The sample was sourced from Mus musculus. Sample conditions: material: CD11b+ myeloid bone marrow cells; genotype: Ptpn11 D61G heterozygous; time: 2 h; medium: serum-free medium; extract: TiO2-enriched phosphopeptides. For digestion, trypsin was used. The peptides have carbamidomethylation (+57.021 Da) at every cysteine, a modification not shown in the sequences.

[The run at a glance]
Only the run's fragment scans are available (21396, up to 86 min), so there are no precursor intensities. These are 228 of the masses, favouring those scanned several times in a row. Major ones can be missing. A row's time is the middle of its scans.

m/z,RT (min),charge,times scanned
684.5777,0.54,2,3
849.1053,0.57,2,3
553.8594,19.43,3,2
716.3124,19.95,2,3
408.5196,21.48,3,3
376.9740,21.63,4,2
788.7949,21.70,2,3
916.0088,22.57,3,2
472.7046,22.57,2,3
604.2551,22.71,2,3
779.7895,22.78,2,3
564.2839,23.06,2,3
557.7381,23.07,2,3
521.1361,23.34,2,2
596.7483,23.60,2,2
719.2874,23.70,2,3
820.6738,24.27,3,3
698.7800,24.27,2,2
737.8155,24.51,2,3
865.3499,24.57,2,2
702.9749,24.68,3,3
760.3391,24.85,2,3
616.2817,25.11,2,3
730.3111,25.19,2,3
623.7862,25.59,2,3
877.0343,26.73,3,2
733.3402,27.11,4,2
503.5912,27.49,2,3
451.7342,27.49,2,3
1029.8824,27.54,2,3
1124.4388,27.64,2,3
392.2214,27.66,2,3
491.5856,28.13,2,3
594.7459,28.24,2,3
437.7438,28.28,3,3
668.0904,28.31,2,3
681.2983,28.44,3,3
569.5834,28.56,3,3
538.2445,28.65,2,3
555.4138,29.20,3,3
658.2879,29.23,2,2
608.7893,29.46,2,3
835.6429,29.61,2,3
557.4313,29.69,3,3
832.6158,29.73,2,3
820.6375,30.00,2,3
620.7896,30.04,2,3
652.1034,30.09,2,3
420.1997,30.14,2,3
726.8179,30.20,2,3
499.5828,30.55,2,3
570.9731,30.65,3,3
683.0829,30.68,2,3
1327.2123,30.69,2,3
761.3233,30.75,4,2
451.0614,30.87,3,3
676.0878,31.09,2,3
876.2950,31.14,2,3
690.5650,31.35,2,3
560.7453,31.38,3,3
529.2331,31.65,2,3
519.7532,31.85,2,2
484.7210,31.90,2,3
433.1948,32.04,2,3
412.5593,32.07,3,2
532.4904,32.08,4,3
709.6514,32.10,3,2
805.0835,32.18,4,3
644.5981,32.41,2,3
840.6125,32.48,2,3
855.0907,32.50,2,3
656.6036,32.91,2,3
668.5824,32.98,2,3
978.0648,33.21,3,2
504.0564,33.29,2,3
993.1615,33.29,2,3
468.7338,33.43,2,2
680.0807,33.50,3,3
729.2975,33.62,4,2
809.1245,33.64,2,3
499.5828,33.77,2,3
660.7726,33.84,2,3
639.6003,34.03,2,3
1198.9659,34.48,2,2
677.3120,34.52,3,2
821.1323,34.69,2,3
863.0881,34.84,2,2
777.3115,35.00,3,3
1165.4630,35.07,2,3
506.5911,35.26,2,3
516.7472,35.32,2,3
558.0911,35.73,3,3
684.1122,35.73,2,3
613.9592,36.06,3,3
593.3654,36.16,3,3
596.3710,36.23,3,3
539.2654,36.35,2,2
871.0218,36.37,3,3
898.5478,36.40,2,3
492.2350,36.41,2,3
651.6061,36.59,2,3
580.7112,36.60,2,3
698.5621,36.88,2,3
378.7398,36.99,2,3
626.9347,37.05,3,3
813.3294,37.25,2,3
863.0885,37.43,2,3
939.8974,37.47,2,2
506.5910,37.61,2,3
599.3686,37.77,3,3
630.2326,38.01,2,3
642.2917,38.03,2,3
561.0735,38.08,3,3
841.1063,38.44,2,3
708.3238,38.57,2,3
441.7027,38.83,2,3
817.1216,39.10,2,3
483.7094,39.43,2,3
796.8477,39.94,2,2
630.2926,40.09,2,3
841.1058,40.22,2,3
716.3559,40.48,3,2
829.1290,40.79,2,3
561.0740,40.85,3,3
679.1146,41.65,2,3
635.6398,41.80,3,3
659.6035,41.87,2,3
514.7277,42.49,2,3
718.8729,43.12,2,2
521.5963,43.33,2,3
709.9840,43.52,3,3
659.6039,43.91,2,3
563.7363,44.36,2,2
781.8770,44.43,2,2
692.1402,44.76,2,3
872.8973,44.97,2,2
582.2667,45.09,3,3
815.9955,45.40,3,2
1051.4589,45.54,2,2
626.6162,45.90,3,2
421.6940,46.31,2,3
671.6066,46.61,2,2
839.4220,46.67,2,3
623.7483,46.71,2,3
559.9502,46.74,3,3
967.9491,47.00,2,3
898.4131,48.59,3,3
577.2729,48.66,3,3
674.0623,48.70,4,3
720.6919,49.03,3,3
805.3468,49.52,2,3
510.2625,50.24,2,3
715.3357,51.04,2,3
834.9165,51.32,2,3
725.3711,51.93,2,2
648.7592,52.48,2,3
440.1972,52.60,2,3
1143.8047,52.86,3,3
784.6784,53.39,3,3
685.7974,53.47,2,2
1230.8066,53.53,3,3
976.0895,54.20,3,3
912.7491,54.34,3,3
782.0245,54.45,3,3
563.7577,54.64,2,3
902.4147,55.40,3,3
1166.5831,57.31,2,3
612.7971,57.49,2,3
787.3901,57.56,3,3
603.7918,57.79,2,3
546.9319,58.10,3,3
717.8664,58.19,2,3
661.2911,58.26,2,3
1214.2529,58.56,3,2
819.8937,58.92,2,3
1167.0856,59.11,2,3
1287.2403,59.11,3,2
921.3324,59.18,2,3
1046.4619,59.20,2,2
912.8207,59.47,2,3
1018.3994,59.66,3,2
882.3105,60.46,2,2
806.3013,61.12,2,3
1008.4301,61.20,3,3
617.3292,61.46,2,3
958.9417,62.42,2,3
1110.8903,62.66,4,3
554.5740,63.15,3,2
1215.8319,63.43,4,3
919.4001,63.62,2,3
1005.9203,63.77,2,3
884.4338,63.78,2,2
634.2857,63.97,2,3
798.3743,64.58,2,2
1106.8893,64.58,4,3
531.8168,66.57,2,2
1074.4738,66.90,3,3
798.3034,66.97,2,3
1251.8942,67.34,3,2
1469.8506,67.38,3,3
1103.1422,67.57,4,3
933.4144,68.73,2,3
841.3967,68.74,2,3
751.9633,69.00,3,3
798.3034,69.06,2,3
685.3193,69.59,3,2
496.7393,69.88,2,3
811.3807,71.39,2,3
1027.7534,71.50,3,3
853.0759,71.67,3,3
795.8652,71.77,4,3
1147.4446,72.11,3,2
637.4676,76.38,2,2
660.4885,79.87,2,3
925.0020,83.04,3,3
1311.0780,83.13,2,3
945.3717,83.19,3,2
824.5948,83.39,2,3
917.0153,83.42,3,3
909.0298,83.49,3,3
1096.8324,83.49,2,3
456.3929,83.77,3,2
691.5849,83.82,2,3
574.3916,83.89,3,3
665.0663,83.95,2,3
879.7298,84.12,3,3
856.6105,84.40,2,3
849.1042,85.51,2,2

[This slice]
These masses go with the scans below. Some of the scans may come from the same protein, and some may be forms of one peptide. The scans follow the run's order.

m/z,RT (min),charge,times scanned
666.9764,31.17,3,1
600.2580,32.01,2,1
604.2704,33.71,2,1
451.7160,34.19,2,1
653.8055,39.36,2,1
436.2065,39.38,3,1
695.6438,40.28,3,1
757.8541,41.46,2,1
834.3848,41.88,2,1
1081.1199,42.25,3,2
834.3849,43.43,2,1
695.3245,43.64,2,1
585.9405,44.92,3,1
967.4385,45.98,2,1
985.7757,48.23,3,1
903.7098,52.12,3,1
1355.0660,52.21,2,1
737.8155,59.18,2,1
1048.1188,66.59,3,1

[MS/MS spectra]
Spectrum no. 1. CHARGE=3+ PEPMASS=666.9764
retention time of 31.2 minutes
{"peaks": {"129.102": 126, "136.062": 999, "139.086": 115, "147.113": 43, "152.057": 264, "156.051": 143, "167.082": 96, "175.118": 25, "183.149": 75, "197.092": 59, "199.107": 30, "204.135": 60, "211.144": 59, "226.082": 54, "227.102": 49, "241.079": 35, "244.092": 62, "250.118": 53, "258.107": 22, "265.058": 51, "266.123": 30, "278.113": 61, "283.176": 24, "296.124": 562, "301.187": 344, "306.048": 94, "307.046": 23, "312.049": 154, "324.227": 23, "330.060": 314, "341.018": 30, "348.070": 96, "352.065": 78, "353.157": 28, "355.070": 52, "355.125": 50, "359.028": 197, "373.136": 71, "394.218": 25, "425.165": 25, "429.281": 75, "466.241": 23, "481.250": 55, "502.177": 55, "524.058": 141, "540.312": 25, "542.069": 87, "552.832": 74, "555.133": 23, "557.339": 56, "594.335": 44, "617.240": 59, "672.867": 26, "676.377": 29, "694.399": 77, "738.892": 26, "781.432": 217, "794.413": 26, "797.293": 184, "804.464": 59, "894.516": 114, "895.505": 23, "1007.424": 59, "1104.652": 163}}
Labelled peaks: [(296.124, "b3-H3PO4"), (301.187, "y3"), (781.432, "y7"), (797.293, "b7-H3PO4"), (1104.652, "y10"), (129.102, "y1-H2O"), (894.516, "y8"), (167.082, "b2-H3PO4"), (694.399, "y6"), (429.281, "y4"), (552.832, "y10++"), (373.136, "internal-EDQ"), (204.135, "y2"), (1007.424, "b9-H3PO4"), (557.339, "y5"), (481.250, "internal-SHQK"), (502.177, "internal-EEDQ"), (265.058, "b2"), (355.125, "internal-EDQ-H2O"), (147.113, "y1"), (676.377, "internal-PIISHQ"), (353.157, "internal-SHQ"), (738.892, "y13++"), (794.413, "y14-H2O++"), (672.867, "y12-NH3++"), (394.218, "internal-HQK"), (425.165, "b4-H3PO4"), (540.312, "y5-NH3"), (283.176, "y3-H2O"), (324.227, "internal-PII"), (466.241, "internal-ISHQ")]
Call: S[Phospho]PEEDQEPIISHQKPGK
Match confidence: high

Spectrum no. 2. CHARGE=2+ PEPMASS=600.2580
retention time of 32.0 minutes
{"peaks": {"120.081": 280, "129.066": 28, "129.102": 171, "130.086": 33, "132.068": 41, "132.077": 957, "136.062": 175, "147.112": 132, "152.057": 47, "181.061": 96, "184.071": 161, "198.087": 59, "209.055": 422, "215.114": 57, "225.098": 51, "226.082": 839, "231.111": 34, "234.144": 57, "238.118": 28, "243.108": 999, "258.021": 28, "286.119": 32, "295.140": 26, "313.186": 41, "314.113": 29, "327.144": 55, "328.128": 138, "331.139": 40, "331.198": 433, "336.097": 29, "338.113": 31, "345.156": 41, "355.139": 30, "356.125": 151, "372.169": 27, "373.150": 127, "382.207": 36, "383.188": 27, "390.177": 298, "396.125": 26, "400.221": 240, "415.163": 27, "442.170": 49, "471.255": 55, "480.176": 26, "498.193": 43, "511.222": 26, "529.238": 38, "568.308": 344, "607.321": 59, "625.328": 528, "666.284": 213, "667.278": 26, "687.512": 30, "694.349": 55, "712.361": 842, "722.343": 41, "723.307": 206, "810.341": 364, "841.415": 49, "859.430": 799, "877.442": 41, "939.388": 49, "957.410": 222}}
Labelled peaks: [(243.108, "b2"), (712.361, "y8-H3PO4"), (226.082, "b2-NH3"), (859.430, "y9-H3PO4"), (625.328, "y7-H3PO4"), (331.198, "y3"), (810.341, "y8"), (568.308, "y6-H3PO4"), (390.177, "b3"), (120.081, "immonium F"), (400.221, "y4-H3PO4"), (957.410, "y9"), (666.284, "y6"), (723.307, "y7"), (129.102, "y1-H2O"), (147.112, "y1"), (373.150, "b3-NH3"), (215.114, "a2"), (234.144, "y2"), (471.255, "y5-H3PO4"), (225.098, "b2-H2O"), (939.388, "y9-H2O"), (498.193, "y4"), (313.186, "y3-H2O"), (130.086, "y1-NH3"), (336.097, "internal-PAS[Phospho]"), (372.169, "b3-H2O")]
Call: NQFSGPAS[Phospho]PSK
Match confidence: high

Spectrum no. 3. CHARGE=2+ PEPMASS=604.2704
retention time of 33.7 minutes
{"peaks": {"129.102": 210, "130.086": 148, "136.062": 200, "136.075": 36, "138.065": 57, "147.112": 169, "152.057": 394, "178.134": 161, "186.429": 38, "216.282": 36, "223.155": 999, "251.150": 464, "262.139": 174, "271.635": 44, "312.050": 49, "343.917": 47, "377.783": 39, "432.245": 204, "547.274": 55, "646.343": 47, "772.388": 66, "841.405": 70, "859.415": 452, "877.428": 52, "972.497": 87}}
Labelled peaks: [(223.155, "a2"), (251.150, "b2"), (859.415, "y9-H3PO4"), (129.102, "y1-H2O"), (432.245, "y4"), (262.139, "y2"), (147.112, "y1"), (130.086, "y1-NH3"), (972.497, "y10-H3PO4"), (772.388, "y8-H3PO4"), (547.274, "y5"), (646.343, "y6")]
Call: HISGS[Phospho]VDGLDK
Match confidence: medium
Competing matches: HIS[Phospho]GSVDGLDK, very low

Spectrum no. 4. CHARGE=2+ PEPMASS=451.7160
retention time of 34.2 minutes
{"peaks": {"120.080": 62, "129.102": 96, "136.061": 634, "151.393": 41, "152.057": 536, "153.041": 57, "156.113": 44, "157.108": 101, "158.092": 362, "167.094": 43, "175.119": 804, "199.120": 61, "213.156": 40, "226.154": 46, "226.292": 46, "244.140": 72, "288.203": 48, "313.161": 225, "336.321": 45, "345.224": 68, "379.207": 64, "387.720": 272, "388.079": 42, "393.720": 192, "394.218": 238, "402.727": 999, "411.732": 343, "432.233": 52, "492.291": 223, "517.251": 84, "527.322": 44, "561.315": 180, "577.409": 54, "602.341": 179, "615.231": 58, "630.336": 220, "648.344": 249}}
Labelled peaks: [(402.727, "precursor-H3PO4++"), (175.119, "y1"), (158.092, "y1-NH3"), (648.344, "y6-H3PO4"), (313.161, "b3-H3PO4"), (492.291, "y4"), (630.336, "b6-H3PO4"), (561.315, "y5-H3PO4"), (157.108, "y1-H2O"), (517.251, "b5-H3PO4"), (244.140, "b2"), (345.224, "y3"), (120.080, "immonium F"), (615.231, "b5"), (288.203, "y2")]
Call: RSS[Phospho]FGLR
Match confidence: high

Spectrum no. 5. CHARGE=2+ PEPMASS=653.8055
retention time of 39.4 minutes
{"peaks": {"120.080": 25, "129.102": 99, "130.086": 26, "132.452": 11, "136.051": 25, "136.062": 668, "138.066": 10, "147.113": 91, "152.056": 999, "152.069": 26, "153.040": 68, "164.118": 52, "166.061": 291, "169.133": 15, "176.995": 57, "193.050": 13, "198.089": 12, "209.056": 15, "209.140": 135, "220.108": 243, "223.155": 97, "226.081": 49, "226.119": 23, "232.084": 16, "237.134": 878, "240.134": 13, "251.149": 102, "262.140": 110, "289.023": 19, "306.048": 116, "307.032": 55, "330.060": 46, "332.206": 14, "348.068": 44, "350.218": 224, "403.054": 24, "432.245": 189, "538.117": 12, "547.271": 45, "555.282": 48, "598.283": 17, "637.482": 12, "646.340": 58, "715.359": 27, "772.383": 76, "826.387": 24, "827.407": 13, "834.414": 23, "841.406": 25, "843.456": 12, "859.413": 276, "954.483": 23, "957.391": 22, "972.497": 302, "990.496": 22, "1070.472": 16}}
Labelled peaks: [(237.134, "b2"), (972.497, "y10-H3PO4"), (859.413, "y9-H3PO4"), (350.218, "b3"), (432.245, "y4"), (209.140, "a2"), (262.140, "y2"), (251.149, "internal-HI"), (129.102, "y1-H2O"), (223.155, "internal-HI-CO"), (147.113, "y1"), (772.383, "y8-H3PO4"), (646.340, "y6"), (555.282, "y11-H3PO4++"), (547.271, "y5"), (715.359, "y7-H3PO4"), (130.086, "y1-NH3"), (834.414, "b9-H3PO4"), (957.391, "y9"), (1070.472, "y10"), (332.206, "b3-H2O")]
Call: VHISGS[Phospho]VDGLDK
Match confidence: medium
Competing matches: VHIS[Phospho]GSVDGLDK, very low

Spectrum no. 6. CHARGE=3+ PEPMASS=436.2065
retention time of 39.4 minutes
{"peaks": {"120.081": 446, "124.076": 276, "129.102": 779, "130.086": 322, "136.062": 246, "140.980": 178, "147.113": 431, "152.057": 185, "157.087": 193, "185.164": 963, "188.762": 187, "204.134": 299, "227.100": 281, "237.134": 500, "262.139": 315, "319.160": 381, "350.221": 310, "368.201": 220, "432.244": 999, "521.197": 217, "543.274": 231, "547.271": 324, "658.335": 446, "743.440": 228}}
Labelled peaks: [(432.244, "y4"), (129.102, "y1-H2O"), (237.134, "b2"), (147.113, "y1"), (547.271, "y5"), (130.086, "y1-NH3"), (262.139, "y2"), (350.221, "b3")]
Call: VHISGS[Phospho]VDGLDK
Match confidence: medium
Competing matches: VHIS[Phospho]GSVDGLDK, very low

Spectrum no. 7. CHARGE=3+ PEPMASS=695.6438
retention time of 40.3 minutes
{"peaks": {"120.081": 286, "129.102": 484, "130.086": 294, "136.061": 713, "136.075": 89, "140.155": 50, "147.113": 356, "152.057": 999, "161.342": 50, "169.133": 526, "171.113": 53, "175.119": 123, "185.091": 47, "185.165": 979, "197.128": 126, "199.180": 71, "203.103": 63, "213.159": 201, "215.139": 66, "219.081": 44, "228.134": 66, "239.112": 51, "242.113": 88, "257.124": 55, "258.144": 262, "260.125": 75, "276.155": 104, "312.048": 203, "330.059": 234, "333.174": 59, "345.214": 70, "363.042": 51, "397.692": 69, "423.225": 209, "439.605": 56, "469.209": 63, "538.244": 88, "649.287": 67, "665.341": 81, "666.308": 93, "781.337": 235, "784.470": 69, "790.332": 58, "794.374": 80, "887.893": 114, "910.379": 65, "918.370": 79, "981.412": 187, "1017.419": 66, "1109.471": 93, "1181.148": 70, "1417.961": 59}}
Labelled peaks: [(185.165, "a2"), (169.133, "internal-VP-CO"), (129.102, "y1-H2O"), (147.113, "y1"), (130.086, "y1-NH3"), (120.081, "immonium F"), (258.144, "y2-H2O"), (781.337, "y6"), (423.225, "y3"), (213.159, "b2"), (981.412, "y8"), (197.128, "internal-VP"), (887.893, "y15-H3PO4++"), (276.155, "y2"), (666.308, "y5"), (538.244, "y4"), (649.287, "y5-NH3"), (910.379, "y7")]
Call: LVPVERNS[Phospho]EAEDQDFEK
Match confidence: high

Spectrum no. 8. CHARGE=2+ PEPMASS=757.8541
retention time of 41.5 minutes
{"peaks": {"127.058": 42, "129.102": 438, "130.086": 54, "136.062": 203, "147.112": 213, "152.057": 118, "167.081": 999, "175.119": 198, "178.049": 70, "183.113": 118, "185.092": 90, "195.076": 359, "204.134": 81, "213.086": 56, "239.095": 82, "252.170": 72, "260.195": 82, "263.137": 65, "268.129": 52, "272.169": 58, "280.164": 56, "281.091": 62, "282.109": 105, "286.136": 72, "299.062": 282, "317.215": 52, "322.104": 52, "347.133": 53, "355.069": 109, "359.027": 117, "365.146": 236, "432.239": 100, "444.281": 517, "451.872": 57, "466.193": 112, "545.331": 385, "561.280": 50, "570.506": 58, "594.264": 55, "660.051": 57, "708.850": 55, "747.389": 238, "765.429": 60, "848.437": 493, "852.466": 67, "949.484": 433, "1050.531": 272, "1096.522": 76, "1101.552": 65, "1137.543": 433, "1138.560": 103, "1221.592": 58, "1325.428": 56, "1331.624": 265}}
Labelled peaks: [(444.281, "y4"), (848.437, "y8"), (129.102, "y1-H2O"), (949.484, "y9"), (545.331, "y5"), (1050.531, "y10"), (747.389, "y7"), (147.112, "y1"), (183.113, "b2-H3PO4"), (260.195, "y2"), (281.091, "b2"), (280.164, "b3-H3PO4"), (130.086, "y1-NH3")]
Call: LS[Phospho]PSTTTSDTPSLK
Match confidence: high

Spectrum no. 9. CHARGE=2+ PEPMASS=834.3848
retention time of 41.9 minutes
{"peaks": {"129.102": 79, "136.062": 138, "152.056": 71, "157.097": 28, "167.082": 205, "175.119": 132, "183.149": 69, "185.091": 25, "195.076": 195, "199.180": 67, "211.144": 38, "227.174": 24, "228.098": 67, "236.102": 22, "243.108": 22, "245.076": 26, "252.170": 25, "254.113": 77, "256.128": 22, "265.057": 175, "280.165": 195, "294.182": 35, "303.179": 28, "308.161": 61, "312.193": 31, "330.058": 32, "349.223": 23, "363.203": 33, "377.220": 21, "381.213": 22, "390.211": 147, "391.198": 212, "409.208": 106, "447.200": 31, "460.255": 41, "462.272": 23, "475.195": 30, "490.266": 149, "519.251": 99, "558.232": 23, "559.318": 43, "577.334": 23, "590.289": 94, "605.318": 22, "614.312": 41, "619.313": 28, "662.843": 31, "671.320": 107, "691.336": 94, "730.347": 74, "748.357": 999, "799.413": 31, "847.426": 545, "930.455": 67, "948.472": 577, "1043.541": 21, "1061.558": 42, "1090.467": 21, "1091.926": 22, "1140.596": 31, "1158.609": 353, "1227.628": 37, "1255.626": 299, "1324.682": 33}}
Labelled peaks: [(748.357, "y7"), (948.472, "y9"), (847.426, "y8"), (1158.609, "y11"), (167.082, "internal-SP-H2O"), (265.057, "internal-PS[Phospho]"), (390.211, "y3"), (175.119, "y1"), (519.251, "y4"), (590.289, "y5"), (691.336, "y6"), (129.102, "internal-VG-CO"), (730.347, "y7-H2O"), (183.149, "internal-PL-CO"), (228.098, "b3-H2O"), (930.455, "y9-H2O"), (1061.558, "y10"), (211.144, "internal-PL"), (1227.628, "y12-H3PO4"), (294.182, "internal-PLT-H2O"), (1324.682, "y13-H3PO4"), (312.193, "internal-PLT"), (1140.596, "y11-H2O"), (662.843, "y13-H3PO4++"), (475.195, "internal-PS[Phospho]PL"), (303.179, "y2"), (157.097, "internal-VG"), (185.091, "internal-SP"), (1043.541, "y10-H2O")]
Call: ASSPS[Phospho]PLTVGTAESQR
Match confidence: fairly high

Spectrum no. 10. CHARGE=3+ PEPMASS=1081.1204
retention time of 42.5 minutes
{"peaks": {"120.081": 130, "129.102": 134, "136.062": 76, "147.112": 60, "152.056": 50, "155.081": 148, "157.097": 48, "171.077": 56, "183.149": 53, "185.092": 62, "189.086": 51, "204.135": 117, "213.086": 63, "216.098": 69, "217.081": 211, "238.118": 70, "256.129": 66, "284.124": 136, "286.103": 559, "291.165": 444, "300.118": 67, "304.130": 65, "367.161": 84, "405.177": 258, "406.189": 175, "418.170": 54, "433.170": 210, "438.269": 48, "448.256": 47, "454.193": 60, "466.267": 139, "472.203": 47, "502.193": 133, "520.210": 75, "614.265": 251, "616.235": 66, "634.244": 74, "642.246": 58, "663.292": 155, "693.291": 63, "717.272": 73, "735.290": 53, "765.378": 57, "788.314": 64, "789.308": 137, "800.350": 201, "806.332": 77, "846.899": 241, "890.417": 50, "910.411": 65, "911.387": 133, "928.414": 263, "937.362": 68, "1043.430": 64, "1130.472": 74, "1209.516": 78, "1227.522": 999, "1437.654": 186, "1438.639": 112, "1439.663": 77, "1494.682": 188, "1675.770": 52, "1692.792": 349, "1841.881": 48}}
Labelled peaks: [(1227.522, "y11"), (286.103, "b3-H3PO4"), (291.165, "y3"), (1692.792, "y16"), (928.414, "y8"), (614.265, "y11++"), (846.899, "y16++"), (217.081, "b2"), (433.170, "b4-H3PO4"), (800.350, "y7"), (1494.682, "y14"), (1437.654, "y13"), (406.189, "y4"), (663.292, "y6"), (155.081, "internal-GP"), (466.267, "internal-PTGPL"), (284.124, "internal-PDA"), (129.102, "y1-H2O"), (911.387, "y8-NH3"), (120.081, "immonium F"), (204.135, "y2"), (1209.516, "y11-H2O"), (806.332, "b8-H3PO4"), (520.210, "b5-H3PO4"), (1130.472, "y10"), (634.244, "b6-H3PO4"), (238.118, "internal-PTG-H2O"), (216.098, "internal-NT"), (300.118, "internal-SPD"), (256.129, "internal-PTG"), (910.411, "y8-H2O"), (1043.430, "y9"), (693.291, "internal-PSDQHQ"), (213.086, "internal-PD"), (185.092, "internal-SP"), (147.112, "y1"), (735.290, "b7-H3PO4"), (1675.770, "y16-NH3"), (189.086, "a2"), (890.417, "y17++"), (157.097, "internal-SP-CO"), (472.203, "internal-PDATS")]
Call: TDS[Phospho]FSNTASSPDATSPTGPLPSDQHQEDSGK
Match confidence: very low
Competing matches: TDSFSNTASS[Phospho]PDATSPTGPLPSDQHQEDSGK, very low; TDSFSNTAS[Phospho]SPDATSPTGPLPSDQHQEDSGK, very low; TDSFSNT[Phospho]ASSPDATSPTGPLPSDQHQEDSGK, very low

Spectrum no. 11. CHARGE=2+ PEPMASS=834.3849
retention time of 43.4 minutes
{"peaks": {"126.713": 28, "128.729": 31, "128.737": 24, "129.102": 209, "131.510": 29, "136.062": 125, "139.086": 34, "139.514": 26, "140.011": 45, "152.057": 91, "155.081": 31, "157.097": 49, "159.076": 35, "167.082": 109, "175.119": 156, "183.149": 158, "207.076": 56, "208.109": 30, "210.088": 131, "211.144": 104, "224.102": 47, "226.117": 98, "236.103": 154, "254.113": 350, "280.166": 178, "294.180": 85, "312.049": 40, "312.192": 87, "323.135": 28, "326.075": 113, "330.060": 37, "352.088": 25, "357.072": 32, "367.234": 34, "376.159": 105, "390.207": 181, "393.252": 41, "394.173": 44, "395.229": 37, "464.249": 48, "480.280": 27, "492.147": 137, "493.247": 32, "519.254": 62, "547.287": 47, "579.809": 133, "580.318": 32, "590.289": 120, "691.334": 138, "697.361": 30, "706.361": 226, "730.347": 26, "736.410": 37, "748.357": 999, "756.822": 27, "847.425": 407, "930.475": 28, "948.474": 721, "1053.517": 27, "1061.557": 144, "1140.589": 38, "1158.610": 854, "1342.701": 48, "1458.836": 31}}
The same precursor as scan 9, but 2 min later. A modification may sit on another residue here, which would move the fragments between the two sites. Shared peaks include scan 9's y4, y5, y6, y7, y8, y9, y10 and y11.
Labelled peaks: [(748.357, "y7"), (1158.610, "y11"), (948.474, "y9"), (847.425, "y8"), (706.361, "y14-H3PO4++"), (129.102, "internal-VG-CO"), (390.207, "y3"), (183.149, "internal-PL-CO"), (175.119, "y1"), (1061.557, "y10"), (691.334, "y6"), (492.147, "b5-H2O"), (579.809, "y11++"), (590.289, "y5"), (326.075, "b3"), (211.144, "internal-PL"), (312.192, "internal-PLT"), (294.180, "internal-PLT-H2O"), (519.254, "y4"), (157.097, "internal-VG"), (1342.701, "y13"), (395.229, "internal-PSPL"), (159.076, "b2"), (730.347, "y7-H2O"), (352.088, "internal-SS[Phospho]P")]
Call: ASS[Phospho]PSPLTVGTAESQR
Match confidence: high

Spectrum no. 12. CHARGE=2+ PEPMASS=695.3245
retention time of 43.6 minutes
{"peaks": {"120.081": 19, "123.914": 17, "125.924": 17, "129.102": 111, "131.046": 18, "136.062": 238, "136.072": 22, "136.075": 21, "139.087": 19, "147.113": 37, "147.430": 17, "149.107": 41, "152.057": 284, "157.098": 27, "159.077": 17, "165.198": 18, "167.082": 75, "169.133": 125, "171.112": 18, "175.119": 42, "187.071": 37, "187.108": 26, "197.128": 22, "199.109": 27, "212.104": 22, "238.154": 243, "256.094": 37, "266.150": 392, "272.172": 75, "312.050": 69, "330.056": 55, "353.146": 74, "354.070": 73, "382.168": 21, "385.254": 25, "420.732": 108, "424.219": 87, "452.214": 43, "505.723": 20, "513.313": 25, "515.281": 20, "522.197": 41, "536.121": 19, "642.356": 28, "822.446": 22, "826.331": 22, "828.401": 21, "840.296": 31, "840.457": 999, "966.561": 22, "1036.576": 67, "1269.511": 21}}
Labelled peaks: [(840.457, "y7"), (169.133, "internal-PV-CO"), (420.732, "y7++"), (272.172, "y2"), (353.146, "b4-H3PO4"), (354.070, "b3"), (1036.576, "y9"), (452.214, "b5-H3PO4"), (175.119, "y1"), (256.094, "b3-H3PO4"), (187.071, "b2"), (642.356, "y5"), (199.109, "internal-PT"), (513.313, "y4"), (385.254, "y3"), (822.446, "y7-H2O"), (197.128, "internal-PV"), (171.112, "internal-PT-CO"), (159.077, "a2")]
Call: ADS[Phospho]PVPTEQLPR
Match confidence: high

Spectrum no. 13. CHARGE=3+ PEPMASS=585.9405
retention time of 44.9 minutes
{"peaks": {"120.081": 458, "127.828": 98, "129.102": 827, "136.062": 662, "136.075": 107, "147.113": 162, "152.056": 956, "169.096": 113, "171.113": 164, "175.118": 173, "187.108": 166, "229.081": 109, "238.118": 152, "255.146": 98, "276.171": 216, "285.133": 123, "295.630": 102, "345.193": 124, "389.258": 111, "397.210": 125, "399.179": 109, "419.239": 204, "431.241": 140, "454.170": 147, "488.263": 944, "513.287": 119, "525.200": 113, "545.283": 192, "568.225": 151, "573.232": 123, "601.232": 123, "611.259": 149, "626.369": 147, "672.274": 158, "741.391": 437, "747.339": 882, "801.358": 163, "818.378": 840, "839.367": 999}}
Labelled peaks: [(839.367, "b7"), (747.339, "y6"), (818.378, "y7"), (129.102, "y1-H2O"), (120.081, "immonium F"), (741.391, "b7-H3PO4"), (276.171, "b2"), (545.283, "y4"), (171.113, "internal-VA"), (801.358, "y7-NH3"), (147.113, "y1"), (611.259, "b5"), (626.369, "b6-H3PO4"), (454.170, "internal-SDNH"), (431.241, "y3"), (397.210, "internal-PALD"), (345.193, "b3-H3PO4"), (285.133, "internal-HF"), (513.287, "b5-H3PO4"), (169.096, "internal-PA"), (399.179, "internal-NHF")]
Call: KFS[Phospho]PALDVASDNHFK
Match confidence: high

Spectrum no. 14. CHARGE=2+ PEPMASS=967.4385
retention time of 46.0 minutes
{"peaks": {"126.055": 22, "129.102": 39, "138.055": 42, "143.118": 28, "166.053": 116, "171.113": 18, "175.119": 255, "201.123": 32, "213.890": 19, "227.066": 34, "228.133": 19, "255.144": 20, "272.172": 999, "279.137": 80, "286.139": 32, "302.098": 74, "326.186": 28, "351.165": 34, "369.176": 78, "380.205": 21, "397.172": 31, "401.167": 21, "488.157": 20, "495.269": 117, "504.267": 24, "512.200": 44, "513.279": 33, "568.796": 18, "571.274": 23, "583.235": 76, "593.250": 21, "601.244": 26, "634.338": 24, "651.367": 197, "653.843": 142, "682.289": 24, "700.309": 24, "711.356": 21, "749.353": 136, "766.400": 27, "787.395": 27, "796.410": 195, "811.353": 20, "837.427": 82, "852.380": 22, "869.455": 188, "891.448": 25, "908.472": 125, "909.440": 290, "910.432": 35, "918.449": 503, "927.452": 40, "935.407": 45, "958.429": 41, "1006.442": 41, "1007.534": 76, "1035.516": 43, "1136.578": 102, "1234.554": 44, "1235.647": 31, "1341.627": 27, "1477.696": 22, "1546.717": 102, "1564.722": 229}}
Labelled peaks: [(272.172, "y2"), (918.449, "precursor-H3PO4++"), (175.119, "y1"), (1564.722, "b16-H3PO4"), (651.367, "y6-H3PO4"), (796.410, "y16-H3PO4++"), (653.843, "y13-H3PO4++"), (908.472, "y9-H3PO4"), (495.269, "y5-H3PO4"), (1136.578, "y11-H3PO4"), (837.427, "y8-H3PO4"), (1007.534, "y10-H3PO4"), (583.235, "b6-H2O"), (302.098, "b3"), (935.407, "y8"), (512.200, "b5-H2O"), (1234.554, "y11"), (1006.442, "y9"), (958.429, "precursor-H2O++"), (227.066, "b2-H2O"), (286.139, "internal-DGI"), (397.172, "b4-H2O"), (1235.647, "y12-H3PO4"), (143.118, "internal-GI-CO"), (1341.627, "b13"), (766.400, "y7-H3PO4"), (601.244, "b6"), (504.267, "y10-H3PO4++"), (700.309, "b7"), (1477.696, "b15-H2O"), (711.356, "y14-H3PO4++"), (593.250, "y5"), (401.167, "internal-DGID"), (255.144, "y2-NH3"), (811.353, "b8-H2O"), (568.796, "y11-H3PO4++"), (171.113, "internal-GI")]
Call: EDGIDAVEVAADRPGS[Phospho]PR
Match confidence: high

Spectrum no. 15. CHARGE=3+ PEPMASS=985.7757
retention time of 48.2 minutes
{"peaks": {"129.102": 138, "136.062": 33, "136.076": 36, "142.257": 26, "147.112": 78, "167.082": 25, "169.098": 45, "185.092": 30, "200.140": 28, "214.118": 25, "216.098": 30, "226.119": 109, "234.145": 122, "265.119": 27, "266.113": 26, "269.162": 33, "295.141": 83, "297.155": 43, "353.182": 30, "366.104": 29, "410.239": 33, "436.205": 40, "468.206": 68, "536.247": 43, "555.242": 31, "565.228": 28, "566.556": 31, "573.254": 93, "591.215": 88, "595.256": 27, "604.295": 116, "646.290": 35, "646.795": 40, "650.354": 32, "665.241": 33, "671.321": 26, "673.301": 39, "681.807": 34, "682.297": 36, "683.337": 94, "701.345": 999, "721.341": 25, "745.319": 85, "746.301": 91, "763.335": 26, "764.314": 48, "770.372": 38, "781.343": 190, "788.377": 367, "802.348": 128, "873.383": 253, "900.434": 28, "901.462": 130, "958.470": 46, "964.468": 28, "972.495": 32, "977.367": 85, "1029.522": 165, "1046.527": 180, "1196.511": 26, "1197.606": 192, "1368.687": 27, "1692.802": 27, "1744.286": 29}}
Labelled peaks: [(701.345, "y7"), (788.377, "y8"), (1197.606, "y13"), (781.343, "b7"), (1029.522, "y11"), (129.102, "y1-H2O"), (901.462, "y9"), (234.145, "y2"), (604.295, "y6"), (226.119, "internal-PQ"), (683.337, "y7-H2O"), (591.215, "internal-PTS[Phospho]PQ"), (147.112, "y1"), (468.206, "internal-PPASD"), (764.314, "b7-NH3"), (169.098, "internal-PA"), (297.155, "internal-PAGA"), (436.205, "y4"), (770.372, "y8-H2O"), (136.076, "immonium Y"), (665.241, "b6-NH3"), (410.239, "internal-PAGAL"), (972.495, "y10"), (555.242, "internal-PPASDS"), (353.182, "internal-SPPA"), (216.098, "internal-QS"), (185.092, "internal-SP"), (366.104, "internal-PTS[Phospho]"), (265.119, "internal-TY"), (1368.687, "y15"), (763.335, "b7-H2O"), (167.082, "internal-SP-H2O"), (214.118, "internal-NV")]
Call: TSTYDNVPTS[Phospho]PQSQGNPAGALSPPASDSK as its M+1 isotope
Match confidence: medium
Competing matches: TSTYDNVPTSPQS[Phospho]QGNPAGALSPPASDSK as its M+1 isotope, very low; TSTYDNVPT[Phospho]SPQSQGNPAGALSPPASDSK as its M+1 isotope, very low

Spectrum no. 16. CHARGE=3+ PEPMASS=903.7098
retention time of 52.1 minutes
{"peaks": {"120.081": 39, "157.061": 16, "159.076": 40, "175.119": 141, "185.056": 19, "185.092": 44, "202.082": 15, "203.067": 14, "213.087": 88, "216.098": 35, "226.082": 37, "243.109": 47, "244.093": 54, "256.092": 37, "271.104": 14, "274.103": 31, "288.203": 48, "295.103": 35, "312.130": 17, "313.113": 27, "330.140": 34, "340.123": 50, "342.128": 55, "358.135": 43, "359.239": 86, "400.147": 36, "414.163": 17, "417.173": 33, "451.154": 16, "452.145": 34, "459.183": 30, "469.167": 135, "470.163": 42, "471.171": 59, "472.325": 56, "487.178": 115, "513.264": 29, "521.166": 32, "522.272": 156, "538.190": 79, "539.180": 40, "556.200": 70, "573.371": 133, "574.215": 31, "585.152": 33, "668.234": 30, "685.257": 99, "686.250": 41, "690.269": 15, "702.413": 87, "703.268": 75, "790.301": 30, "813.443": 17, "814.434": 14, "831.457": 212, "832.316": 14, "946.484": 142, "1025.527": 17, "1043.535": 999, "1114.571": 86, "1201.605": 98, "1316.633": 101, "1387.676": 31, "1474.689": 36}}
Labelled peaks: [(1043.535, "y9"), (831.457, "y7"), (522.272, "y9++"), (946.484, "y8"), (175.119, "y1"), (573.371, "y5"), (487.178, "b5-H3PO4"), (1316.633, "y12"), (1201.605, "y11"), (213.087, "internal-PD"), (702.413, "y6"), (359.239, "y3"), (1114.571, "y10"), (471.171, "internal-PDEE"), (472.325, "y4"), (342.128, "internal-PDE"), (244.093, "b3-H3PO4"), (288.203, "y2"), (243.109, "internal-NQ"), (185.092, "internal-PD-CO"), (358.135, "b4-H3PO4"), (159.076, "internal-SA"), (120.081, "immonium F"), (256.092, "internal-SAD-H2O"), (1474.689, "y14"), (216.098, "internal-QS"), (330.140, "internal-SNQ"), (417.173, "internal-SSNQ"), (585.152, "b5"), (574.215, "b6-H3PO4"), (1387.676, "y13"), (274.103, "internal-SAD"), (513.264, "y9-H2O++"), (185.056, "internal-DS-H2O"), (1025.527, "y9-H2O"), (312.130, "internal-SNQ-H2O"), (813.443, "y7-H2O"), (157.061, "b2-H3PO4"), (202.082, "internal-SN"), (814.434, "y7-NH3"), (203.067, "internal-DS")]
Call: SS[Phospho]SNESFSSNQSADSAPDEETLALR
Match confidence: low
Competing matches: SSS[Phospho]NESFSSNQSADSAPDEETLALR, very low; S[Phospho]SSNESFSSNQSADSAPDEETLALR, very low

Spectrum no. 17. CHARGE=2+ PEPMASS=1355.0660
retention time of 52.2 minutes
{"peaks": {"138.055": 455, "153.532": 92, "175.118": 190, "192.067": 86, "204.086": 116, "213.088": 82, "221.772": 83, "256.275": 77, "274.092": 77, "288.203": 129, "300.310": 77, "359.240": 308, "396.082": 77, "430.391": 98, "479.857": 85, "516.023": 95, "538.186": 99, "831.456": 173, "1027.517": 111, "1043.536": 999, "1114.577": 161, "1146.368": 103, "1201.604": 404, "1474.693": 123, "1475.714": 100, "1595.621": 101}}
Labelled peaks: [(1043.536, "y9"), (1201.604, "y11"), (359.240, "y3"), (175.118, "y1"), (831.456, "y7"), (1114.577, "y10"), (288.203, "y2"), (1474.693, "y14"), (213.088, "internal-PD")]
Call: SSSNESFS[Phospho]SNQSADSAPDEETLALR
Match confidence: very low
Competing matches: SSSNESFSS[Phospho]NQSADSAPDEETLALR, very low; SSSNES[Phospho]FSSNQSADSAPDEETLALR, very low; SS[Phospho]SNESFSSNQSADSAPDEETLALR, very low

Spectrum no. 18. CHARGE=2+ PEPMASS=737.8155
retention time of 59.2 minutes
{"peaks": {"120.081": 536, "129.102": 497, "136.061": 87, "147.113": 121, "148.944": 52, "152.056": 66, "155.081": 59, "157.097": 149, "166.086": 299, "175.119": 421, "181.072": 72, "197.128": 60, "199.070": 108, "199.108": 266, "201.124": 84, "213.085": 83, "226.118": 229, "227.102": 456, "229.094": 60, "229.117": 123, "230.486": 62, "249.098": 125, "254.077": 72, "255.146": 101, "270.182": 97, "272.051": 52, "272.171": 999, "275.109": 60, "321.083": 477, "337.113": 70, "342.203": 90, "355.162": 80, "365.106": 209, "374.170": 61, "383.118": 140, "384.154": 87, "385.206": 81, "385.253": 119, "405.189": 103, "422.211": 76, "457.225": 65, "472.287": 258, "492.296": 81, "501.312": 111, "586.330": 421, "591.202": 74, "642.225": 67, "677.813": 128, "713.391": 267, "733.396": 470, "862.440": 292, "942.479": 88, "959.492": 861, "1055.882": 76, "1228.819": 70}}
Labelled peaks: [(272.171, "y2"), (175.119, "y1"), (472.287, "y4"), (226.118, "b2"), (385.253, "y3"), (255.146, "y2-NH3")]
Call: QPTWS[Phospho]RS[Phospho]SLPR
Match confidence: low
Competing matches: QPT[Phospho]WSRS[Phospho]SLPR, very low

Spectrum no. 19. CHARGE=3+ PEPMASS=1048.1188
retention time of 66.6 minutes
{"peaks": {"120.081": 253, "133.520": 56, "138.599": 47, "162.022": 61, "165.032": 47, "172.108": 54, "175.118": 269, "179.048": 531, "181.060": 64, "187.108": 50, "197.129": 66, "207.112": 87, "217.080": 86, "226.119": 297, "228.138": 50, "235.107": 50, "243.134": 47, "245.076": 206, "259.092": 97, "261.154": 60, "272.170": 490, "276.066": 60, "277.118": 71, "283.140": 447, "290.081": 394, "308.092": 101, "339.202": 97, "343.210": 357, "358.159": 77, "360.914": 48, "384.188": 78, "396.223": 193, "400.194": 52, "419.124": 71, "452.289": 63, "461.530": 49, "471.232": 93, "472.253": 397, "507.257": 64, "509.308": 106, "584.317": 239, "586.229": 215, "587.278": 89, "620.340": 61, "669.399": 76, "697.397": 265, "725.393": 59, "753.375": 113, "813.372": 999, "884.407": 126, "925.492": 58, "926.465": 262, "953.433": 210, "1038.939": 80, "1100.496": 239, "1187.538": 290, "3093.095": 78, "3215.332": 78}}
Labelled peaks: [(813.372, "y7"), (272.170, "y2"), (283.140, "internal-GPQ"), (472.253, "y4"), (343.210, "y3"), (226.119, "internal-PQ"), (1187.538, "y11-H3PO4"), (175.118, "y1"), (120.081, "immonium F"), (1100.496, "y10-H3PO4"), (586.229, "internal-PGQMGD"), (953.433, "y9-H3PO4"), (245.076, "b2"), (396.223, "internal-LGPQ"), (884.407, "y8"), (753.375, "b7"), (339.202, "internal-PQL"), (587.278, "y5"), (207.112, "internal-SF-CO"), (217.080, "a2"), (384.188, "internal-TPGQ"), (358.159, "b3"), (452.289, "internal-PQLL"), (172.108, "y3++"), (235.107, "internal-SF"), (243.134, "internal-EL")]
Call: DELGPQLLTPGQMGDSSESFS[Phospho]APEDEAPR as its M+2 isotope
Match confidence: fairly high

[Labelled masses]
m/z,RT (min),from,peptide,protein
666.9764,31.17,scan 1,S[Phospho]PEEDQEPIISHQKPGK,Eloa
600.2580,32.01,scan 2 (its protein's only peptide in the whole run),NQFSGPAS[Phospho]PSK,Plcb2 (rests on one peptide)
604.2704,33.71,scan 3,HISGS[Phospho]VDGLDK (site uncertain),Phactr2
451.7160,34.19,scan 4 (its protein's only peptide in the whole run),RSS[Phospho]FGLR,Cdca7l (rests on one peptide)
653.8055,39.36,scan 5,VHISGS[Phospho]VDGLDK (site uncertain),Phactr2
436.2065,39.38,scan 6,VHISGS[Phospho]VDGLDK (site uncertain),Phactr2
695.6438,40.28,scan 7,LVPVERNS[Phospho]EAEDQDFEK,Eloa
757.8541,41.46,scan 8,LS[Phospho]PSTTTSDTPSLK,Phactr2
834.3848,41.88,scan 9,ASSPS[Phospho]PLTVGTAESQR,Dcp1a
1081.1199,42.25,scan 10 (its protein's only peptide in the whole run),TDS[Phospho]FSNTASSPDATSPTGPLPSDQHQEDSGK (site uncertain),Arhgap25 (rests on one peptide)
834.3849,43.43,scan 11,ASS[Phospho]PSPLTVGTAESQR,Dcp1a
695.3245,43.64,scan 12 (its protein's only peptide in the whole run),ADS[Phospho]PVPTEQLPR,Med26 (rests on one peptide)
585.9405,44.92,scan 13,KFS[Phospho]PALDVASDNHFK,Eloa
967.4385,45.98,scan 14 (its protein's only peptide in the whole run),EDGIDAVEVAADRPGS[Phospho]PR,Sde2 (rests on one peptide)
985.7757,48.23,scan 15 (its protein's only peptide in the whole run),TSTYDNVPTS[Phospho]PQSQGNPAGALSPPASDSK as its M+1 isotope (site uncertain),Arhgap25 (rests on one peptide)
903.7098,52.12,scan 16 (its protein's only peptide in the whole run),SS[Phospho]SNESFSSNQSADSAPDEETLALR (site uncertain),Kiaa0513 (rests on one peptide)
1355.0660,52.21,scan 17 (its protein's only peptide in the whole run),SSSNESFS[Phospho]SNQSADSAPDEETLALR (only a guess),"Kiaa0513, if the peptide is right (rests on one peptide)"
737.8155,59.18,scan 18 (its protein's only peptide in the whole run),QPTWS[Phospho]RS[Phospho]SLPR (uncertain),"Ptpn14, if the peptide is right (rests on one peptide)"
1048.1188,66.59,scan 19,DELGPQLLTPGQMGDSSESFS[Phospho]APEDEAPR as its M+2 isotope,Phactr2

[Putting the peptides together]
- Scans 1, 7 and 13: 3 peptides of Elongin-A (Eloa, Q8CB77). These scans cover residues 75-91, 195-211 and 307-321 of its 773 residues.
- Scans 3, 5, 6, 8 and 19: 4 peptides of Phosphatase and actin regulator (Phactr2, Q91VK6). These scans cover residues 116-127, 320-333 and 446-474 of its 673 residues.
- Scans 10 and 15: 2 peptides of Rho GTPase-activating protein 25 (Arhgap25, Q8BYW1). These scans cover residues 394-424 and 500-528 of its 648 residues.